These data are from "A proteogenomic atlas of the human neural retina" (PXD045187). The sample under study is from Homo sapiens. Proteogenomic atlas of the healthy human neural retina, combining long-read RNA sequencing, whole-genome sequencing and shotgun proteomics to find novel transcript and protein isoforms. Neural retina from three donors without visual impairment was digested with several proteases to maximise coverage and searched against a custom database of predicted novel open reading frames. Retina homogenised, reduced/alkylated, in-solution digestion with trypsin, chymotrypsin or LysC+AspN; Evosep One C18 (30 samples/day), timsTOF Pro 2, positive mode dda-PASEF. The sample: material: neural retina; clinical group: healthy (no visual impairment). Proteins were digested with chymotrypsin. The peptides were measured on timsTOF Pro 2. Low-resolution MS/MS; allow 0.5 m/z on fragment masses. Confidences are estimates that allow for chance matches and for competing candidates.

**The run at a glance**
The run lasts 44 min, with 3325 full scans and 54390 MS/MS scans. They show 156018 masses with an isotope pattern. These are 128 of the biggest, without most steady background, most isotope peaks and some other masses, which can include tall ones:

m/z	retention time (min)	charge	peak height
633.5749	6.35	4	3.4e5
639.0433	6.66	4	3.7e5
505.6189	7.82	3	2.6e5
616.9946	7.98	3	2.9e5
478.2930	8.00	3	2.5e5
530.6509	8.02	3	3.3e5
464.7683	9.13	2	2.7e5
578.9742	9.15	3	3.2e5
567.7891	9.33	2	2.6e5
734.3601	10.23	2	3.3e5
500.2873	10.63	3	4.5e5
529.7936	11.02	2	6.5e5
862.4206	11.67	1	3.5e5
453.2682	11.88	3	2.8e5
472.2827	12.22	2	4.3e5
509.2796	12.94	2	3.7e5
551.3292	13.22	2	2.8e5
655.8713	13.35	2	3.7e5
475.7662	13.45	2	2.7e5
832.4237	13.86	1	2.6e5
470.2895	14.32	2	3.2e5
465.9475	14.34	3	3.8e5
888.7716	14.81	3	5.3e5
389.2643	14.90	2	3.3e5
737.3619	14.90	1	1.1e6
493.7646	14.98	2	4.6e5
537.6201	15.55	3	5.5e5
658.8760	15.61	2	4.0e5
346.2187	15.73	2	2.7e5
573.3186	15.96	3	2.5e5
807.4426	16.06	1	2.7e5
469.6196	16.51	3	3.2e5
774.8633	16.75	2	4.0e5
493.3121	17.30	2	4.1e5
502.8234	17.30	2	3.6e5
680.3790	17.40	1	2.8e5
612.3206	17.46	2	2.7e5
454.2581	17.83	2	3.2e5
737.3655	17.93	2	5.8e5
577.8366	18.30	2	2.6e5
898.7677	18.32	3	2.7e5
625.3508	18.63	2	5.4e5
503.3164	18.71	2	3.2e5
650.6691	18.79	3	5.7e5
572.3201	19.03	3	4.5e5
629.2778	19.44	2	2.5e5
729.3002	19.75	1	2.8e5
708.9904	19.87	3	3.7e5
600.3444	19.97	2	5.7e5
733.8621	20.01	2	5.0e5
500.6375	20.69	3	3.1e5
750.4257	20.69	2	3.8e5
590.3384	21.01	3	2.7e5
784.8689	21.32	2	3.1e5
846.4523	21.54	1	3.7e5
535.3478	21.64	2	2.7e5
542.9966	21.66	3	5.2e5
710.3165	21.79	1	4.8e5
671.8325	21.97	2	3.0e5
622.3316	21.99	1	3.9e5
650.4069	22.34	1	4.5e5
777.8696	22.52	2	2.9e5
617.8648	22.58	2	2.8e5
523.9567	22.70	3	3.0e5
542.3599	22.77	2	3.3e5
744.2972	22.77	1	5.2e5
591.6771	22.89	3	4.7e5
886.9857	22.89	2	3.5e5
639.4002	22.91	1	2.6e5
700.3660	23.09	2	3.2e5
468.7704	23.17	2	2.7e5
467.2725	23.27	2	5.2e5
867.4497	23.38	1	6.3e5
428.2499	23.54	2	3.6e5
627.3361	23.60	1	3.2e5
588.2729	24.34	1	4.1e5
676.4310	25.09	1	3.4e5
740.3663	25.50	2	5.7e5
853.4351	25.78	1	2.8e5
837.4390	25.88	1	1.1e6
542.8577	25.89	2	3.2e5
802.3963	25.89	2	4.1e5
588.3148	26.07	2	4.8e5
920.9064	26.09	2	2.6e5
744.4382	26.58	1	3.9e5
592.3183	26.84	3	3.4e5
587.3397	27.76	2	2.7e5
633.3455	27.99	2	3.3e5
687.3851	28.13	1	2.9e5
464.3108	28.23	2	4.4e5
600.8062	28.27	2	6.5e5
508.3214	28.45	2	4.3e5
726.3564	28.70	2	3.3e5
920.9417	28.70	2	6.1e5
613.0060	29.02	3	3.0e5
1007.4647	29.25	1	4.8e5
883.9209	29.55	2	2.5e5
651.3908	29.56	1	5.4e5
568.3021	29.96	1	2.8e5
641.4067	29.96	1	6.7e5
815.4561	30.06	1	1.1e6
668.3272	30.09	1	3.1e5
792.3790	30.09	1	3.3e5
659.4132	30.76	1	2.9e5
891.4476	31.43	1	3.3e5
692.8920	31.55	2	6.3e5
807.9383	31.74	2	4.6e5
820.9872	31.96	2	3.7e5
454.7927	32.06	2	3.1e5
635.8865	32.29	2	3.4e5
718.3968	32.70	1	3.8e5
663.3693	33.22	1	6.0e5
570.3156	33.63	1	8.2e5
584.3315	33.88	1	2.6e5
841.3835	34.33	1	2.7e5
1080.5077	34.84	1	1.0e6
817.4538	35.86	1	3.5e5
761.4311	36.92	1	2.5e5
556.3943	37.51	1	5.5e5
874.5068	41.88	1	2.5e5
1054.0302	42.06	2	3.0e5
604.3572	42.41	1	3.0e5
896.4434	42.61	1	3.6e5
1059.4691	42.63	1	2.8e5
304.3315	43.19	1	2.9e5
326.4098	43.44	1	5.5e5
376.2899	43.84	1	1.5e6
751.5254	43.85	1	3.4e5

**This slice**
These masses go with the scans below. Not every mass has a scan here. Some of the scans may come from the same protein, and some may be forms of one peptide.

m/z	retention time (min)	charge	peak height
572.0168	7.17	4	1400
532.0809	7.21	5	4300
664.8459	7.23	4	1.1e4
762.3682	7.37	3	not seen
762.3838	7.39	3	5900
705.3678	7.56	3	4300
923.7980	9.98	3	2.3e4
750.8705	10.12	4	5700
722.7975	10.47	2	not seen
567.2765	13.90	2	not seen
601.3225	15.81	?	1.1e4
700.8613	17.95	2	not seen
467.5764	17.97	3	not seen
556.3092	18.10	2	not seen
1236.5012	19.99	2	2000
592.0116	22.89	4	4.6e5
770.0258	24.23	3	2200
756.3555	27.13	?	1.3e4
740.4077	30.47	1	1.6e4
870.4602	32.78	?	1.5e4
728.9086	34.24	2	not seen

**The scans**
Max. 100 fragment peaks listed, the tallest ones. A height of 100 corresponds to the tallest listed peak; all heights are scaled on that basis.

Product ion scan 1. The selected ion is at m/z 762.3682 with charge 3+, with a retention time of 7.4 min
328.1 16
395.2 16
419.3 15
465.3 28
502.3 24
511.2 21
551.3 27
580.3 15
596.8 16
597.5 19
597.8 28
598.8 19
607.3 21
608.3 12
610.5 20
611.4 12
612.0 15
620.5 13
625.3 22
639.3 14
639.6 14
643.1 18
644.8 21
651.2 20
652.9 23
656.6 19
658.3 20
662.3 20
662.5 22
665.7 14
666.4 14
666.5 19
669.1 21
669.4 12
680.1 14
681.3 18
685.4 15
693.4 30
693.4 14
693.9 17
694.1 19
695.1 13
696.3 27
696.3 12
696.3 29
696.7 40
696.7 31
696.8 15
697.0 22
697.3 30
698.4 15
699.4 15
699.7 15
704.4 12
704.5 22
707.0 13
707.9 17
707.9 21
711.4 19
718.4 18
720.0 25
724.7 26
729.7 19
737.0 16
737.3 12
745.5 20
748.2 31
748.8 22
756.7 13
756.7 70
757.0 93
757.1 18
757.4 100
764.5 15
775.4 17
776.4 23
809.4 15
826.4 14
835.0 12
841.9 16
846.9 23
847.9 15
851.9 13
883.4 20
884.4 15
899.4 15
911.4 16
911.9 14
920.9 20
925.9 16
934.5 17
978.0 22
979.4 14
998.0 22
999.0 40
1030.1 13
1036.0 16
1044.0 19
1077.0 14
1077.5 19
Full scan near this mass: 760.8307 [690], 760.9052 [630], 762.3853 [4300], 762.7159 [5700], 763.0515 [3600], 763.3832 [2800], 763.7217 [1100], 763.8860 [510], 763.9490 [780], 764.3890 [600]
First choice: VVHEKADDLGKGGNEESTKTGN [probable]
Annotated peaks:
parent-H2O+++	756.7
b4	465.3
y17++	846.9
b12++	625.3
b19++	998.0
y6	607.3
b17++	883.4
y20++	1044.0
b15++	775.4
b11++	596.8
y4	419.3
y9	979.4
b21++	1077.0
y14++ or y20+++	696.3

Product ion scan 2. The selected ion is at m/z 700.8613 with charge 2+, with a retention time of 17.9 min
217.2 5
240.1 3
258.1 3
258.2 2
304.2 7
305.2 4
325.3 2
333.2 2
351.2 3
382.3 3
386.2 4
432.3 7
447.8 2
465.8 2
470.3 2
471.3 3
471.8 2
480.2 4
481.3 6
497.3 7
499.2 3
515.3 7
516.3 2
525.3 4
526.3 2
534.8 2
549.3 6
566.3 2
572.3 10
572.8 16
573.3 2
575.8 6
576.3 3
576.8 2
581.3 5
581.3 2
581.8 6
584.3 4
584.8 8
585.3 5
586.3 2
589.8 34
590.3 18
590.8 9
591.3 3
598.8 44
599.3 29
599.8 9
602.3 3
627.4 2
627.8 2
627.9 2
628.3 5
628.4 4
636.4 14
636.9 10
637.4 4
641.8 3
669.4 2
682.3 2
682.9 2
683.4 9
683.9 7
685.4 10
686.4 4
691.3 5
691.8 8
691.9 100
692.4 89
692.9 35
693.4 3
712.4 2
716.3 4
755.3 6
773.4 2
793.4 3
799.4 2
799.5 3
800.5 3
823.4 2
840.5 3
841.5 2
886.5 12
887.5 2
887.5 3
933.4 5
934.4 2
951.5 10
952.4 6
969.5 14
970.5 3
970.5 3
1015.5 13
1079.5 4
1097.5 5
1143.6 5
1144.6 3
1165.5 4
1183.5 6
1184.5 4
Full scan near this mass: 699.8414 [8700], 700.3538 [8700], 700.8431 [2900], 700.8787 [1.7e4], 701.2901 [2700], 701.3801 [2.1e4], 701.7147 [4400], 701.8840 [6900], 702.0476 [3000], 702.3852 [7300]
First choice: EQKESNGPVKVW [confident]
Annotated peaks:
parent-H2O++	691.9
b11++	598.8
b11-H2O++	589.8
b9	969.5
y11++	636.4
y9	1015.5
y8	886.5
b9-H2O	951.5
y6	685.4
y10++	572.3
y3	432.3
b4	515.3
b4-H2O	497.3
y2	304.2
b7-H2O	755.3
y5	628.3
b10	1097.5
y10	1143.6
b5-NH3	585.3
b6	716.3
b3	386.2
y6 isotope	686.4
b10-H2O	1079.5
b5-H2O	584.3
y7	799.5
b2	258.1
y10 isotope	1144.6
b9 isotope	970.5
b5	602.3
b2-H2O	240.1
b5-NH3 isotope	586.3
b4 isotope	516.3
b7	773.4
y8 isotope	887.5

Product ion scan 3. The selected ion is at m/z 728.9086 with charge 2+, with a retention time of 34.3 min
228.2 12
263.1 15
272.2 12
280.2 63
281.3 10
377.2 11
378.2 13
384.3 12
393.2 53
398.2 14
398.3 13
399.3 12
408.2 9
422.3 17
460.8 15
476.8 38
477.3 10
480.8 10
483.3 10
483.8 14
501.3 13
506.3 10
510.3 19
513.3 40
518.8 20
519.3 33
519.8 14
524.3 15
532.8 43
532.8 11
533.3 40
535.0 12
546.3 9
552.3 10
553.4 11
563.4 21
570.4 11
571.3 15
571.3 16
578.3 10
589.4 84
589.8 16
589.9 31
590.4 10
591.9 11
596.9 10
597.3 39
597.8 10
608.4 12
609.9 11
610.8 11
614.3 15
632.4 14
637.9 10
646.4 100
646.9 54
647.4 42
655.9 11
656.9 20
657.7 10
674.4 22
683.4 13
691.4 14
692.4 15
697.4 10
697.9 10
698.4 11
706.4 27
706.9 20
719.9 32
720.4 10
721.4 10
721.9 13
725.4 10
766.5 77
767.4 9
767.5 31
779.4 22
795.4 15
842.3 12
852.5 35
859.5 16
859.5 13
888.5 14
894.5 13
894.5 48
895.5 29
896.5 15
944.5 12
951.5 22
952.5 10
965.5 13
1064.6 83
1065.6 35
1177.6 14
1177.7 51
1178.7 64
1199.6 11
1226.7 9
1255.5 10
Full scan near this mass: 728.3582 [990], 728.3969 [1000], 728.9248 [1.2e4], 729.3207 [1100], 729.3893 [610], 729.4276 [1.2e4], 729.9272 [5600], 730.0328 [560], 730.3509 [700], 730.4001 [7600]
First choice: VLKGDGPVQGIINF [confident]
Annotated peaks:
b13++	646.4
b12++	589.4
b11	1064.6
b8	766.5
y2	280.2
y3	393.2
b12	1177.7
b9	894.5
b11++	532.8
b5	513.3
b11 isotope	1065.6
parent-H2O++	719.9
b9 isotope	895.5
b10	951.5
y6-NH3	674.4
y5	563.4
y2-NH3	263.1
b4	398.2
y6	691.4
y9	944.5
b6	570.4
b6-NH3	553.4
b6-H2O	552.3
b10 isotope	952.5
y4	506.3
y5-NH3	546.3
b8 isotope	767.4
y12-H2O	1226.7

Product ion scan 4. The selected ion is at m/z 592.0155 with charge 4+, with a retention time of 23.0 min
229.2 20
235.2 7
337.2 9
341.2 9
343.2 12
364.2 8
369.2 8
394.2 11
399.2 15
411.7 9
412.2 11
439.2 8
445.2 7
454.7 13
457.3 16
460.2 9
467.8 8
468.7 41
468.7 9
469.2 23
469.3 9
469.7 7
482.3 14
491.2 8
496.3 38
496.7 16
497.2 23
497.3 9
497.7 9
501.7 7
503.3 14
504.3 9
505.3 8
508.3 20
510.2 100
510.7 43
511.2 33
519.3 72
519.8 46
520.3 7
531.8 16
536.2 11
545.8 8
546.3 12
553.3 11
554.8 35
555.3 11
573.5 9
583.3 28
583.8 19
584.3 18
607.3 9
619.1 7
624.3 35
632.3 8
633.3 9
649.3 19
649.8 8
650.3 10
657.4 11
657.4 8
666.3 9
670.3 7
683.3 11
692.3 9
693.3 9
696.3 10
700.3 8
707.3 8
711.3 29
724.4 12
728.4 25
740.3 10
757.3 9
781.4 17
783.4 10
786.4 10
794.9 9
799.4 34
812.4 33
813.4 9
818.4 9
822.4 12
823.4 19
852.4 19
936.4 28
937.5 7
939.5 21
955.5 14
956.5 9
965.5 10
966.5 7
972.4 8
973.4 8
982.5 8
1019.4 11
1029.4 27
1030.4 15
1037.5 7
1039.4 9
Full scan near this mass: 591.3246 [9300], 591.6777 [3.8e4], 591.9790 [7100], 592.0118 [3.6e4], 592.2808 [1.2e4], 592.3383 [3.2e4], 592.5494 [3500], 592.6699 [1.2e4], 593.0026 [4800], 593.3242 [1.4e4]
First choice: HVHEFGDNTAGC[+57.0215]TSAGPHFNPL [confident]
Annotated peaks:
b9++	519.3
b8++	468.7
b10++	554.8
b16-H2O++	812.4
b8	936.4
b11++	583.3
y9	939.5
y2	229.2
y8	852.4
y7	781.4
b4	503.3
b7	822.4
y3	343.2
y6	724.4
b9-H2O	1019.4
b14++	757.3
b7++	411.7
b5-H2O	632.3
b8 isotope	937.5
b9	1037.5

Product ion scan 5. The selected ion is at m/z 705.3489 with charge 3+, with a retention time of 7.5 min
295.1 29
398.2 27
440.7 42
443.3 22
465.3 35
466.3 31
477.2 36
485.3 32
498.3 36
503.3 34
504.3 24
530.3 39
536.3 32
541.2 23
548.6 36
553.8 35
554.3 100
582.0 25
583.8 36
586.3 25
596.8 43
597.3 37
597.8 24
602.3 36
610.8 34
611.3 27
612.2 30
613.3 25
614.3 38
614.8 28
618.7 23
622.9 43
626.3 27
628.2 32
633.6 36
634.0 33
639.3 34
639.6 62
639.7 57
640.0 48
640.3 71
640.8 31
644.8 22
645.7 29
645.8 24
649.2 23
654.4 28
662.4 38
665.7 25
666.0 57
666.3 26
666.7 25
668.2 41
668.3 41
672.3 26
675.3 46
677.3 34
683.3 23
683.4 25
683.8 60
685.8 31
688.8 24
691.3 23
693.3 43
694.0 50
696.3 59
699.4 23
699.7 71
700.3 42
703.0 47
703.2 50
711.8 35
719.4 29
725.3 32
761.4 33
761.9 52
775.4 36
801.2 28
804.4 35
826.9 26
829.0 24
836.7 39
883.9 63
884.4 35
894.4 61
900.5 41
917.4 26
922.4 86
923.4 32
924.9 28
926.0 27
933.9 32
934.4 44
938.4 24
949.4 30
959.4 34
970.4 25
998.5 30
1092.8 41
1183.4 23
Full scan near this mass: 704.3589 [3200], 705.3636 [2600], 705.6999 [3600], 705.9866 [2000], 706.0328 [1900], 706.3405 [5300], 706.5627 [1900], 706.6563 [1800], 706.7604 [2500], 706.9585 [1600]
Compared with scan 1, this peptide measures about 171.06 Da lighter. Shared peaks include that scan's b4, b11++, b15++ and b19++. Shifted by that mass, divided by the ion's charge: that scan's y17++ to 761.4 (y15++ here).
First choice: VVHEKADDLGKGGNEESTKT [confident]
Annotated peaks:
y11++	554.3
y9	922.4
parent-H2O+++	699.7
b8	894.4
b11++	596.8
y13++	668.3
b15++	775.4
b4	465.3
y12++	610.8
y15++	761.4
b18++	933.9
y9 isotope	923.4
b19++	998.5
b18-H2O++	924.9
b13-H2O++	644.8

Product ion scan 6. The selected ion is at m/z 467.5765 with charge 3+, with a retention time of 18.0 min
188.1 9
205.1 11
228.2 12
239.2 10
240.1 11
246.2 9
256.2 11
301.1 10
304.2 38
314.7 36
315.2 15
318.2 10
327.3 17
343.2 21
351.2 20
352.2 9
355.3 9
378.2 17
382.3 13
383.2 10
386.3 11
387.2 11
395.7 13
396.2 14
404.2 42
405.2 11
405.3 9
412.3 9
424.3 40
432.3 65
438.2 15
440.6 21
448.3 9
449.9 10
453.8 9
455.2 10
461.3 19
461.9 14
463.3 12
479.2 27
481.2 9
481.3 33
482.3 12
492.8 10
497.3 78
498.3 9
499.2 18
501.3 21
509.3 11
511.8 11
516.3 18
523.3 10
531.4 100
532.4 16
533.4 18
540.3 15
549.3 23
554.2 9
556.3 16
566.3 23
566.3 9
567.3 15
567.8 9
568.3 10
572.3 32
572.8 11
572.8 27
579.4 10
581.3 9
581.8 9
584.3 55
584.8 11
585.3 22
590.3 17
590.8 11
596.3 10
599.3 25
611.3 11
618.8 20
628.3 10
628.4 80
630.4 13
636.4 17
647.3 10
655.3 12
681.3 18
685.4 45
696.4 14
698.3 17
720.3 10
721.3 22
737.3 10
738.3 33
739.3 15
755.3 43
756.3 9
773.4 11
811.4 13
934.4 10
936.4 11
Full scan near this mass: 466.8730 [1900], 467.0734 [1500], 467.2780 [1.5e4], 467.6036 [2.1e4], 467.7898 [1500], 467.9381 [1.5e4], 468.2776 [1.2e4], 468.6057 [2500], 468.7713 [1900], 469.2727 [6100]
The same neutral mass as scan 2, in a different charge state and at about the same time. Shared peaks include that scan's b3, b7, y2, y3, y5, y6, y10++ and y11++.
First choice: EQKESNGPVKVW [confident]
Annotated peaks:
y4	531.4
y5	628.4
b4-H2O	497.3
y3	432.3
b5-H2O	584.3
y6	685.4
b7-H2O	755.3
y2	304.2
y5++	314.7
y10++	572.3
b10++	549.3
y6++	343.2
y11++	636.4
y4 isotope	532.4
b3	386.3
b2-H2O	240.1
b7	773.4
y1	205.1
b7-H2O isotope	756.3

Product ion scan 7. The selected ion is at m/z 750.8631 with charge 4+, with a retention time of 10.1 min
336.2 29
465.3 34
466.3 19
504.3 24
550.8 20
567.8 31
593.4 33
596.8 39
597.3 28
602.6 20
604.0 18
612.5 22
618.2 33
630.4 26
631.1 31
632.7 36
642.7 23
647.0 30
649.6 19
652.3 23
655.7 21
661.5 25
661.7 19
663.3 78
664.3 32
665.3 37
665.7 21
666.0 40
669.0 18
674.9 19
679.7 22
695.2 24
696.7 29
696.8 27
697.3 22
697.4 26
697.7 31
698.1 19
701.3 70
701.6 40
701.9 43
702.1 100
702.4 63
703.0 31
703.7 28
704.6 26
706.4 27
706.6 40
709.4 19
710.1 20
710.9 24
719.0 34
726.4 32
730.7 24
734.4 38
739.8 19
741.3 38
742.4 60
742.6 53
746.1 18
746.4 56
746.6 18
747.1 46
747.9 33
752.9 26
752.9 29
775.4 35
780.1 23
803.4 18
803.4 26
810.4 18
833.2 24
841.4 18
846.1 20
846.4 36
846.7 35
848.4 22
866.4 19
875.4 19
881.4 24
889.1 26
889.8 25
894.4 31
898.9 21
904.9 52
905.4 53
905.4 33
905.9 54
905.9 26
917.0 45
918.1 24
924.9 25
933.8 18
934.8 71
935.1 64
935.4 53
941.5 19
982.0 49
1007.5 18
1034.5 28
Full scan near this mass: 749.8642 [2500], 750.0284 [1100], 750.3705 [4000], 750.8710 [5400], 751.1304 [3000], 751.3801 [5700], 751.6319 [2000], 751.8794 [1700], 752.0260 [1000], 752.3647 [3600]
Compared with scan 1, this peptide measures about 715.34 Da heavier. Recurring here: that scan's b4, b11++ and b15++.
First choice: VVHEKADDLGKGGNEESTKTGNAGSRLAC[+57.0215] [confident]
Annotated peaks:
y6	663.3
y9	905.4
y18++	904.9
b11++	596.8
y7	734.4
b15++	775.4
b4	465.3
b5	593.4
y14++	726.4
b8	894.4
b3	336.2
b14++	710.9
y8	848.4
parent-H2O++++	746.6
b9	1007.5

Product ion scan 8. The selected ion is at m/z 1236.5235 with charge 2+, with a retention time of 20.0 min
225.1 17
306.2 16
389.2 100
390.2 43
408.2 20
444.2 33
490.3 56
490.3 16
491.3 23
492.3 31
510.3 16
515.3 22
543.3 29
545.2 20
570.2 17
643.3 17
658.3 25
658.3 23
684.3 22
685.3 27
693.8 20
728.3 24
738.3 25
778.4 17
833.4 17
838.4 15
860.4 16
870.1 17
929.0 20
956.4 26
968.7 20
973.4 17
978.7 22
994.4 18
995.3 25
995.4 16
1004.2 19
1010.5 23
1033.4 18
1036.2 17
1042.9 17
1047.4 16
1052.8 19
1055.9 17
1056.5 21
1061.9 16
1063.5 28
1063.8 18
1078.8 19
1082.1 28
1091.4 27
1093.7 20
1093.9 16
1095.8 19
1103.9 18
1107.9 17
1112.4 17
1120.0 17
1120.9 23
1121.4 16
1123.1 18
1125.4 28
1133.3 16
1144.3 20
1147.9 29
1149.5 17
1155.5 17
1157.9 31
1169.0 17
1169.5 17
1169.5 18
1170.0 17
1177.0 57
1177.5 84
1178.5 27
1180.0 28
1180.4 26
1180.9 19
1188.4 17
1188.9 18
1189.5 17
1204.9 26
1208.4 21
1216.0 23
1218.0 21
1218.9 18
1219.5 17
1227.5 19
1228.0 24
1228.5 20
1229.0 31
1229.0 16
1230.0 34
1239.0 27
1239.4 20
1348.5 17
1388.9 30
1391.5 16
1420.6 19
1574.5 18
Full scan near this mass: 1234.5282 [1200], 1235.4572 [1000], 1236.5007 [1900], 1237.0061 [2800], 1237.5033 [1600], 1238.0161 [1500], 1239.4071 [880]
First choice: INESVDEADMENAGHPSADTPTAT [confident]
Annotated peaks:
y4	389.2
b23++	1177.5
y5	490.3
b4	444.2
b5	543.3
y12	1125.4
y23++	1180.0
b9-NH3	956.4
b6	658.3
a5	515.3
parent-H2O++	1227.5
y22++	1123.1
b9	973.4
y9	860.4

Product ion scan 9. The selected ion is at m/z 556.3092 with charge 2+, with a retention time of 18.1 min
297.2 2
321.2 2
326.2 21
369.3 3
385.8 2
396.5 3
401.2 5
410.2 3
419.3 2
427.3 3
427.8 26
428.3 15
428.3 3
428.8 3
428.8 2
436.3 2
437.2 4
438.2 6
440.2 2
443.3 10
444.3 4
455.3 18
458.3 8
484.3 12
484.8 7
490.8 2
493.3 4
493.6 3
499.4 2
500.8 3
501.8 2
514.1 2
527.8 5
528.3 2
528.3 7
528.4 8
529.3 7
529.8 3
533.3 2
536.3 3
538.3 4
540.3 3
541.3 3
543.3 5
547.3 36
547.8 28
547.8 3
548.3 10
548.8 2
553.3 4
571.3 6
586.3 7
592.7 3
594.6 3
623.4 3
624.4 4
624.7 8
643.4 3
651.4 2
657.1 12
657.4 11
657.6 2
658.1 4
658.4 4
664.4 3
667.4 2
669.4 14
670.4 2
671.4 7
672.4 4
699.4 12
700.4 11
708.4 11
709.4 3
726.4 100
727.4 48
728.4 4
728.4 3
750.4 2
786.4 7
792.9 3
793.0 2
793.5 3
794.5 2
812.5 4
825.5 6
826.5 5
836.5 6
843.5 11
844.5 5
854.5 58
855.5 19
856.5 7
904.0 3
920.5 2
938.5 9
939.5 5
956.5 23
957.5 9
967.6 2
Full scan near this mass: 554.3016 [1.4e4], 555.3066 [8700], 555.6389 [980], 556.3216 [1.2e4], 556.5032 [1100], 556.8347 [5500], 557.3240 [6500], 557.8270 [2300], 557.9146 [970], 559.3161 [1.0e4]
First choice: GSIKGLTEGLH [confident]
Annotated peaks:
y7	726.4
y8	854.5
y7 isotope	727.4
parent-H2O++	547.3
y8++	427.8
b10	956.5
y3	326.2
y8 isotope	855.5
y4	455.3
y6	669.4
y9++	484.3
b7	657.4
y7-H2O	708.4
b9	843.5
b5	443.3
b10 isotope	957.5
b10-H2O	938.5
b8	786.4
b9-H2O	825.5
y8-H2O	836.5
b9 isotope	844.5
y4-H2O	437.2
b5 isotope	444.3
y7-H2O isotope	709.4
b4-NH3	369.3
y9	967.6
y6-H2O	651.4
y6 isotope	670.4

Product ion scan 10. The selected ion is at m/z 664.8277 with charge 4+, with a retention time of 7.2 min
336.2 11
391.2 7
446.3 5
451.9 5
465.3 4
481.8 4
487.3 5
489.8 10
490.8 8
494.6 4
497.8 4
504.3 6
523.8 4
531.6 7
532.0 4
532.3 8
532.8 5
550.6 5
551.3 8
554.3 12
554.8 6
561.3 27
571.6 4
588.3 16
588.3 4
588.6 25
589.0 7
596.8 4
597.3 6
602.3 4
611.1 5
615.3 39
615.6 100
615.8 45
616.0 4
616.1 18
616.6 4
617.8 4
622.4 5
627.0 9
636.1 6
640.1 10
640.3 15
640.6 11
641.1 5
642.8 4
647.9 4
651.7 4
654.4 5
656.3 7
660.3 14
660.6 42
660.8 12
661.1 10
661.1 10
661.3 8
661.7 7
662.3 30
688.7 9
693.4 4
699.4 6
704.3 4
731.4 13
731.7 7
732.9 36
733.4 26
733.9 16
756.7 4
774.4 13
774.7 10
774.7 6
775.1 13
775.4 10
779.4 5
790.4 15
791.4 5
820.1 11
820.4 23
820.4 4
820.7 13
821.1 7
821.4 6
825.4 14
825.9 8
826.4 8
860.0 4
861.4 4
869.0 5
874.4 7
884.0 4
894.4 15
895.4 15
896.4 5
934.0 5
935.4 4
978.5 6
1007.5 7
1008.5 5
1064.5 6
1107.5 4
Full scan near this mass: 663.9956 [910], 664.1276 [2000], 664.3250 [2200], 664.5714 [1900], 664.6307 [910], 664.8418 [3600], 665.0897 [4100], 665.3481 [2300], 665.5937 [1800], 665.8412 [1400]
Compared with scan 7, the neutral mass is about 344.14 Da lighter. Shared peaks include scan 7's b3, b4, b8 and b9. Shifted by that mass, divided by the ion's charge: scan 7's y9 to 561.3 (y6 here), y18++ to 732.9 (y15++ here).
First choice: VVHEKADDLGKGGNEESTKTGNAGSR [confident]
Annotated peaks:
parent-H2O++++	660.6
y15++	732.9
y7	662.3
y6	561.3
y18+++	588.6
y24+++	820.4
y8	790.4
b8	894.4
y17++	825.4
b3	336.2
y10++	489.8
y19+++	627.0
b9	1007.5
y10	978.5
b10	1064.5
b9 isotope	1008.5
b7	779.4
y8 isotope	791.4
b4	465.3
y11	1107.5

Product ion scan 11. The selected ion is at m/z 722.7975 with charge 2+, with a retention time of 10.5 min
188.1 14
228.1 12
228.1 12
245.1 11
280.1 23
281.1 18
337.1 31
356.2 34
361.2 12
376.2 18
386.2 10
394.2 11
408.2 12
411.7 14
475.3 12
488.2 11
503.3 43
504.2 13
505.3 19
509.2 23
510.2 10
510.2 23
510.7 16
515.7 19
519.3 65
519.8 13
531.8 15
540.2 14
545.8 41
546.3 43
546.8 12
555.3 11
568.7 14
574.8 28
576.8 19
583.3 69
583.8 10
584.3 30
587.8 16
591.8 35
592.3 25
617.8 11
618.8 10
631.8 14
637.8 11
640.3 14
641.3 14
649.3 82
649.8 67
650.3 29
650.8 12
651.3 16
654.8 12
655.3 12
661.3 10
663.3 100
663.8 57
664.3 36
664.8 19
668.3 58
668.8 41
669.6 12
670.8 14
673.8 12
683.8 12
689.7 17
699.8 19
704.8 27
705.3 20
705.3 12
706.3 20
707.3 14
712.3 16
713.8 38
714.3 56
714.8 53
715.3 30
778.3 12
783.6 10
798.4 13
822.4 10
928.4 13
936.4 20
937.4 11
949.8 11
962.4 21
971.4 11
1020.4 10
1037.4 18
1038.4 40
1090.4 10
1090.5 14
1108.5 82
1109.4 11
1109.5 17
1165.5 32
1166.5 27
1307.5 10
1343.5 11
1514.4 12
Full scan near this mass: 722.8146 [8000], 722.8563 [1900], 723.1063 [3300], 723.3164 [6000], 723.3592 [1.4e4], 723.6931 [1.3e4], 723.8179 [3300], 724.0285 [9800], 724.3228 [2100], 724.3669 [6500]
Compared with scan 4, this peptide measures about 920.45 Da lighter. Shared peaks include that scan's b4, b7, b8, b9, b9++ and b11++.
First choice: HVHEFGDNTAGC[+57.0215]T [confident]
Annotated peaks:
b12++	663.3
b10	1108.5
b11++	583.3
b9++	519.3
b4	503.3
parent-H2O++	713.8
b3-H2O	356.2
b11	1165.5
y3	337.1
b5	650.3
b11 isotope	1166.5
y5	509.2
y2	280.1
b8	936.4
b9	1037.4
b10-H2O	1090.5
b4 isotope	504.2
y4	408.2
a4	475.3
y8-NH3	778.3
b8 isotope	937.4
b10 isotope	1109.4
b7	822.4
y12 or b12-H2O	1307.5
b9-NH3	1020.4
y5 isotope	510.2

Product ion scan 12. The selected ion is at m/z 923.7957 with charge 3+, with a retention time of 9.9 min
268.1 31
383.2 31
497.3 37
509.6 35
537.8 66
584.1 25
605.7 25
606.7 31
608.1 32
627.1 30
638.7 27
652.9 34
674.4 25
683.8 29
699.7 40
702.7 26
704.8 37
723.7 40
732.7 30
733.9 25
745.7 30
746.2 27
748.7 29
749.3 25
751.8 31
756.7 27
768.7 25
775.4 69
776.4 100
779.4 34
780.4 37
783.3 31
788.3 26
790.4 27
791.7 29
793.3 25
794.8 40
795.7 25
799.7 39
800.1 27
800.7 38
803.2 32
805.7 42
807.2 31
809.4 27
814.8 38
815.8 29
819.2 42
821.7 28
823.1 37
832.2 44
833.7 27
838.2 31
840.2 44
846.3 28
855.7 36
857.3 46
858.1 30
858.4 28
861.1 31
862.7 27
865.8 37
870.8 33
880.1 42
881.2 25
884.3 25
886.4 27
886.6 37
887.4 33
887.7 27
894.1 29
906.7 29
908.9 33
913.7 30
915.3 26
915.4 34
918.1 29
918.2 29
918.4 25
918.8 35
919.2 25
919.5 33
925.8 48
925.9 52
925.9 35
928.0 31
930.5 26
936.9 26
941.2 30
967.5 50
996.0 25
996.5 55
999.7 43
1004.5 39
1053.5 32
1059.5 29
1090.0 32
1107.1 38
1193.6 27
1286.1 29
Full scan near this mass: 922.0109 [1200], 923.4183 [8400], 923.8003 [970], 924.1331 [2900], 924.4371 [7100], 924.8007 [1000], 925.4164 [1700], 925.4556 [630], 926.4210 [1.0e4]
Compared with scan 10, this peptide measures about 113.08 Da heavier. The peaks in common include scan 10's b7. Moved by the same mass: that scan's y6 to 674.4 (y7 here), y7 to 775.4 (y8 here).
First choice: VVHEKADDLGKGGNEESTKTGNAGSRL [probable]
Annotated peaks:
y8	775.4
y20++	996.5
b16++	840.2
y10	1004.5
b7	779.4
y21++	1053.5
y14++	732.7
parent-H2O+++	918.1
y25++	1286.1
y9-NH3	886.4
y7	674.4

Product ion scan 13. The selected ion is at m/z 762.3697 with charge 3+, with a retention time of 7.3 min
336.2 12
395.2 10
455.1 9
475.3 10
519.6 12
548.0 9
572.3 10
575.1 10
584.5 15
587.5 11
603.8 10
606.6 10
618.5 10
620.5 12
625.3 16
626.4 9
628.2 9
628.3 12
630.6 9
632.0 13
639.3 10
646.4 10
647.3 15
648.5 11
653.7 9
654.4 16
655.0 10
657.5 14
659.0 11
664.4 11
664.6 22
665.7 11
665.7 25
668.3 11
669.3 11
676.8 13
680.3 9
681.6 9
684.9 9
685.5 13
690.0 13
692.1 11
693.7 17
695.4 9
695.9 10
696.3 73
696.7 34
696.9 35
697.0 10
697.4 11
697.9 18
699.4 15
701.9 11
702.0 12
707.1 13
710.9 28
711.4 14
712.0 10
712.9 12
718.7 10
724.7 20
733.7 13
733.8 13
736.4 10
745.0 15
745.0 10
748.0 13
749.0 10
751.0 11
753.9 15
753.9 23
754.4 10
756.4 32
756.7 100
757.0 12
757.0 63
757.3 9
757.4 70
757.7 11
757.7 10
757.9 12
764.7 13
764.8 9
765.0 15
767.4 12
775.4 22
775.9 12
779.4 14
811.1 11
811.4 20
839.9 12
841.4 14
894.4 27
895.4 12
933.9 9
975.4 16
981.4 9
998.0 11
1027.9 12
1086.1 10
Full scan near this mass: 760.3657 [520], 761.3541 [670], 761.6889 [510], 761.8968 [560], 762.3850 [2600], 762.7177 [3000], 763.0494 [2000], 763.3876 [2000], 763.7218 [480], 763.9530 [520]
Same precursor as scan 1 and at about the same time. Shared peaks include that scan's b12++, b15++ and b19++.
First choice: VVHEKADDLGKGGNEESTKTGN [confident]
Annotated peaks:
parent-H2O+++	756.7
y14++	696.3
b14++	710.9
b8	894.4
y15++	753.9
b15++	775.4
y16++	811.4
b12++	625.3
y19++	975.4
b7	779.4
b3	336.2
b16++	839.9
b8 isotope	895.4
b19++	998.0
b6	664.4
y7	736.4
b18++	933.9

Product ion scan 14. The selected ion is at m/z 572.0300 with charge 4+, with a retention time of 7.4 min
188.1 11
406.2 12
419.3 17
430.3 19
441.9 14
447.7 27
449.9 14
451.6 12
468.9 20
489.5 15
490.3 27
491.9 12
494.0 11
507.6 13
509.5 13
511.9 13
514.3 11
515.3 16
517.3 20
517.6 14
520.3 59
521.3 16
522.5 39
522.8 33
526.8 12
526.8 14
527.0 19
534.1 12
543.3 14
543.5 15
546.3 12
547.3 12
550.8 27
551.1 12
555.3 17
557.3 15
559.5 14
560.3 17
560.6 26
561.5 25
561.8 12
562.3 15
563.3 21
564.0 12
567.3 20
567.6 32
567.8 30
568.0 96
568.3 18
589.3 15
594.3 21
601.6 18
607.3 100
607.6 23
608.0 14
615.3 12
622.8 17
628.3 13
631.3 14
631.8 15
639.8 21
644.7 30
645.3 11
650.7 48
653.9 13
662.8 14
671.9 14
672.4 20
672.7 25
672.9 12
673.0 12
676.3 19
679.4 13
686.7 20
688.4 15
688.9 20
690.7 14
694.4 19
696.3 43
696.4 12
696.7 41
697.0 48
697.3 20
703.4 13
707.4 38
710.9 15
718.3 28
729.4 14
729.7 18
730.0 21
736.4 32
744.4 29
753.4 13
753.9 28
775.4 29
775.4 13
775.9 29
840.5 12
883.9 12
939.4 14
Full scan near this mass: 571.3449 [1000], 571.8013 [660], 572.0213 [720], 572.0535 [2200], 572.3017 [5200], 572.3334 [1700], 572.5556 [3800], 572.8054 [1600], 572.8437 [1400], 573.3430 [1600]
Same neutral mass as scan 13, at another charge and at about the same time. Shared peaks include that scan's b14++, b15++, y7, y14++ and y15++.
First choice: VVHEKADDLGKGGNEESTKTGN [confident]
Annotated peaks:
y6	607.3
y5	520.3
y19+++	650.7
y14++	696.3
parent-H2O++++	567.6
y7	736.4
b15++	775.4
y15++	753.9
y13++	639.8
y4	419.3
y5 isotope	521.3
b14++	710.9
b13++	653.9
y11++	547.3

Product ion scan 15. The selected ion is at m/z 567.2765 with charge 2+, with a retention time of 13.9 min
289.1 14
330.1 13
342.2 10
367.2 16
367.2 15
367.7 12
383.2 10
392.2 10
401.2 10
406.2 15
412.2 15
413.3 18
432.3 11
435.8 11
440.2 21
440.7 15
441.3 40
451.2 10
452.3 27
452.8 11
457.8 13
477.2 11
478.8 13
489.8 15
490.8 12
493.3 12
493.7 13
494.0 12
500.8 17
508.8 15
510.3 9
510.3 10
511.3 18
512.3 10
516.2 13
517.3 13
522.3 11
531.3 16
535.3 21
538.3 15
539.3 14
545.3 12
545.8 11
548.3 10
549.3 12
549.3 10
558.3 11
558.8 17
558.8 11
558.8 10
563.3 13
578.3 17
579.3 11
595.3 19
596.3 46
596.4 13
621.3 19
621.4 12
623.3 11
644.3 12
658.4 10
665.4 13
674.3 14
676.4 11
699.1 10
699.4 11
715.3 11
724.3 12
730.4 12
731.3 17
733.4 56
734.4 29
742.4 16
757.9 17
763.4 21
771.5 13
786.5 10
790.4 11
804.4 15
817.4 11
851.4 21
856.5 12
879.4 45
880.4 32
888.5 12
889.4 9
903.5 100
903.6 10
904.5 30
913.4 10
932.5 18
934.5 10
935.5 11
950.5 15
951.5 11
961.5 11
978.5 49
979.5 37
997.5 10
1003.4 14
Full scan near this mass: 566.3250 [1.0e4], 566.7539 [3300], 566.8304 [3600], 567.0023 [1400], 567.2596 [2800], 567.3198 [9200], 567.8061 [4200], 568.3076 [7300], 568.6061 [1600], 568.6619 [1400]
First choice: TEGLHGFHVH [confident]
Annotated peaks:
y8	903.5
y6	733.4
b9	978.5
y5	596.3
b8	879.4
b9 isotope	979.5
b8 isotope	880.4
y6 isotope	734.4
b6	595.3
b7	742.4
b5	538.3
y4	539.3
b7-H2O	724.3
parent-H2O++	558.3
b4-H2O	383.2
b4	401.2
y3	392.2

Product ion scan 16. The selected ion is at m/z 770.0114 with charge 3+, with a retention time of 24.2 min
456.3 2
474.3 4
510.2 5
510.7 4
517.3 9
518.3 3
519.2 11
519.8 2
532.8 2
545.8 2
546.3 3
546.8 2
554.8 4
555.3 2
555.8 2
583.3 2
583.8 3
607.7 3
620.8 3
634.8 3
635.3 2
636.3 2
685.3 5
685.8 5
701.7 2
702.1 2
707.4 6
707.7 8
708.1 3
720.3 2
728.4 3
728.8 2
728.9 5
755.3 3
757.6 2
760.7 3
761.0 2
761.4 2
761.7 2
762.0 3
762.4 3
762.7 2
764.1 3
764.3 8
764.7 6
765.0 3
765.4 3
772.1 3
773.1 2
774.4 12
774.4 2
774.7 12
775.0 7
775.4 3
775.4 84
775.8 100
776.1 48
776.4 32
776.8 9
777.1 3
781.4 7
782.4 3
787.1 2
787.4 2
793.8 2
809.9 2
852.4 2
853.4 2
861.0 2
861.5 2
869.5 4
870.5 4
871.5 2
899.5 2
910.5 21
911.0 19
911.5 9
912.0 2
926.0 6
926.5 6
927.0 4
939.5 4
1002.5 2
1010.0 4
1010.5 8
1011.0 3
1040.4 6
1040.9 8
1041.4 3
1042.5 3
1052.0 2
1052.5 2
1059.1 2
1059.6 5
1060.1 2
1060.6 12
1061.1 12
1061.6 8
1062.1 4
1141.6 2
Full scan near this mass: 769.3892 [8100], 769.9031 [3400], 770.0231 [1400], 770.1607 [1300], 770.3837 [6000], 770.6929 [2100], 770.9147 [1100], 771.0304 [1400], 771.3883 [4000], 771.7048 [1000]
First choice: HVHEFGDNTAGCTSAGPHFNPL [probable]
Annotated peaks:
b9++	519.2
b20++ or y10	1040.9

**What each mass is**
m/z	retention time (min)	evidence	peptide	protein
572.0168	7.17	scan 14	VVHEKADDLGKGGNEESTKTGN	SOD1
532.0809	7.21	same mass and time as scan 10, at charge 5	VVHEKADDLGKGGNEESTKTGNAGSR	SOD1
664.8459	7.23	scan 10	VVHEKADDLGKGGNEESTKTGNAGSR	SOD1
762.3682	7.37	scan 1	VVHEKADDLGKGGNEESTKTGN	SOD1
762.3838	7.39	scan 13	VVHEKADDLGKGGNEESTKTGN	SOD1
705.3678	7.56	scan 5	VVHEKADDLGKGGNEESTKT	SOD1
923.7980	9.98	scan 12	VVHEKADDLGKGGNEESTKTGNAGSRL	SOD1
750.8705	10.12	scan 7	VVHEKADDLGKGGNEESTKTGNAGSRLAC[+57.0215]	SOD1
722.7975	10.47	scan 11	HVHEFGDNTAGC[+57.0215]T	SOD1
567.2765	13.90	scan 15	TEGLHGFHVH	SOD1
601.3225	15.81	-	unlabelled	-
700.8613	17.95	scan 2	EQKESNGPVKVW	SOD1
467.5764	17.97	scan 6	EQKESNGPVKVW	SOD1
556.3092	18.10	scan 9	GSIKGLTEGLH	SOD1
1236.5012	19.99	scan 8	INESVDEADMENAGHPSADTPTAT	RANBP3
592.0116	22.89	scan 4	HVHEFGDNTAGC[+57.0215]TSAGPHFNPL	SOD1
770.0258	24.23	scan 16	HVHEFGDNTAGCTSAGPHFNPL	SOD1
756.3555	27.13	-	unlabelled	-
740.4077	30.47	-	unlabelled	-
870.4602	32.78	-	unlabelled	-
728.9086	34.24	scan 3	VLKGDGPVQGIINF	SOD1

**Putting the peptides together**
- Scans 1, 2, 3, 4, 5, 6, 7, 9, 10, 11, 12, 13, 14, 15 and 16: 11 peptides of Superoxide dismutase [Cu-Zn] (SOD1, P00441). These scans cover residues 8-68 and 119-147 of its 154 residues.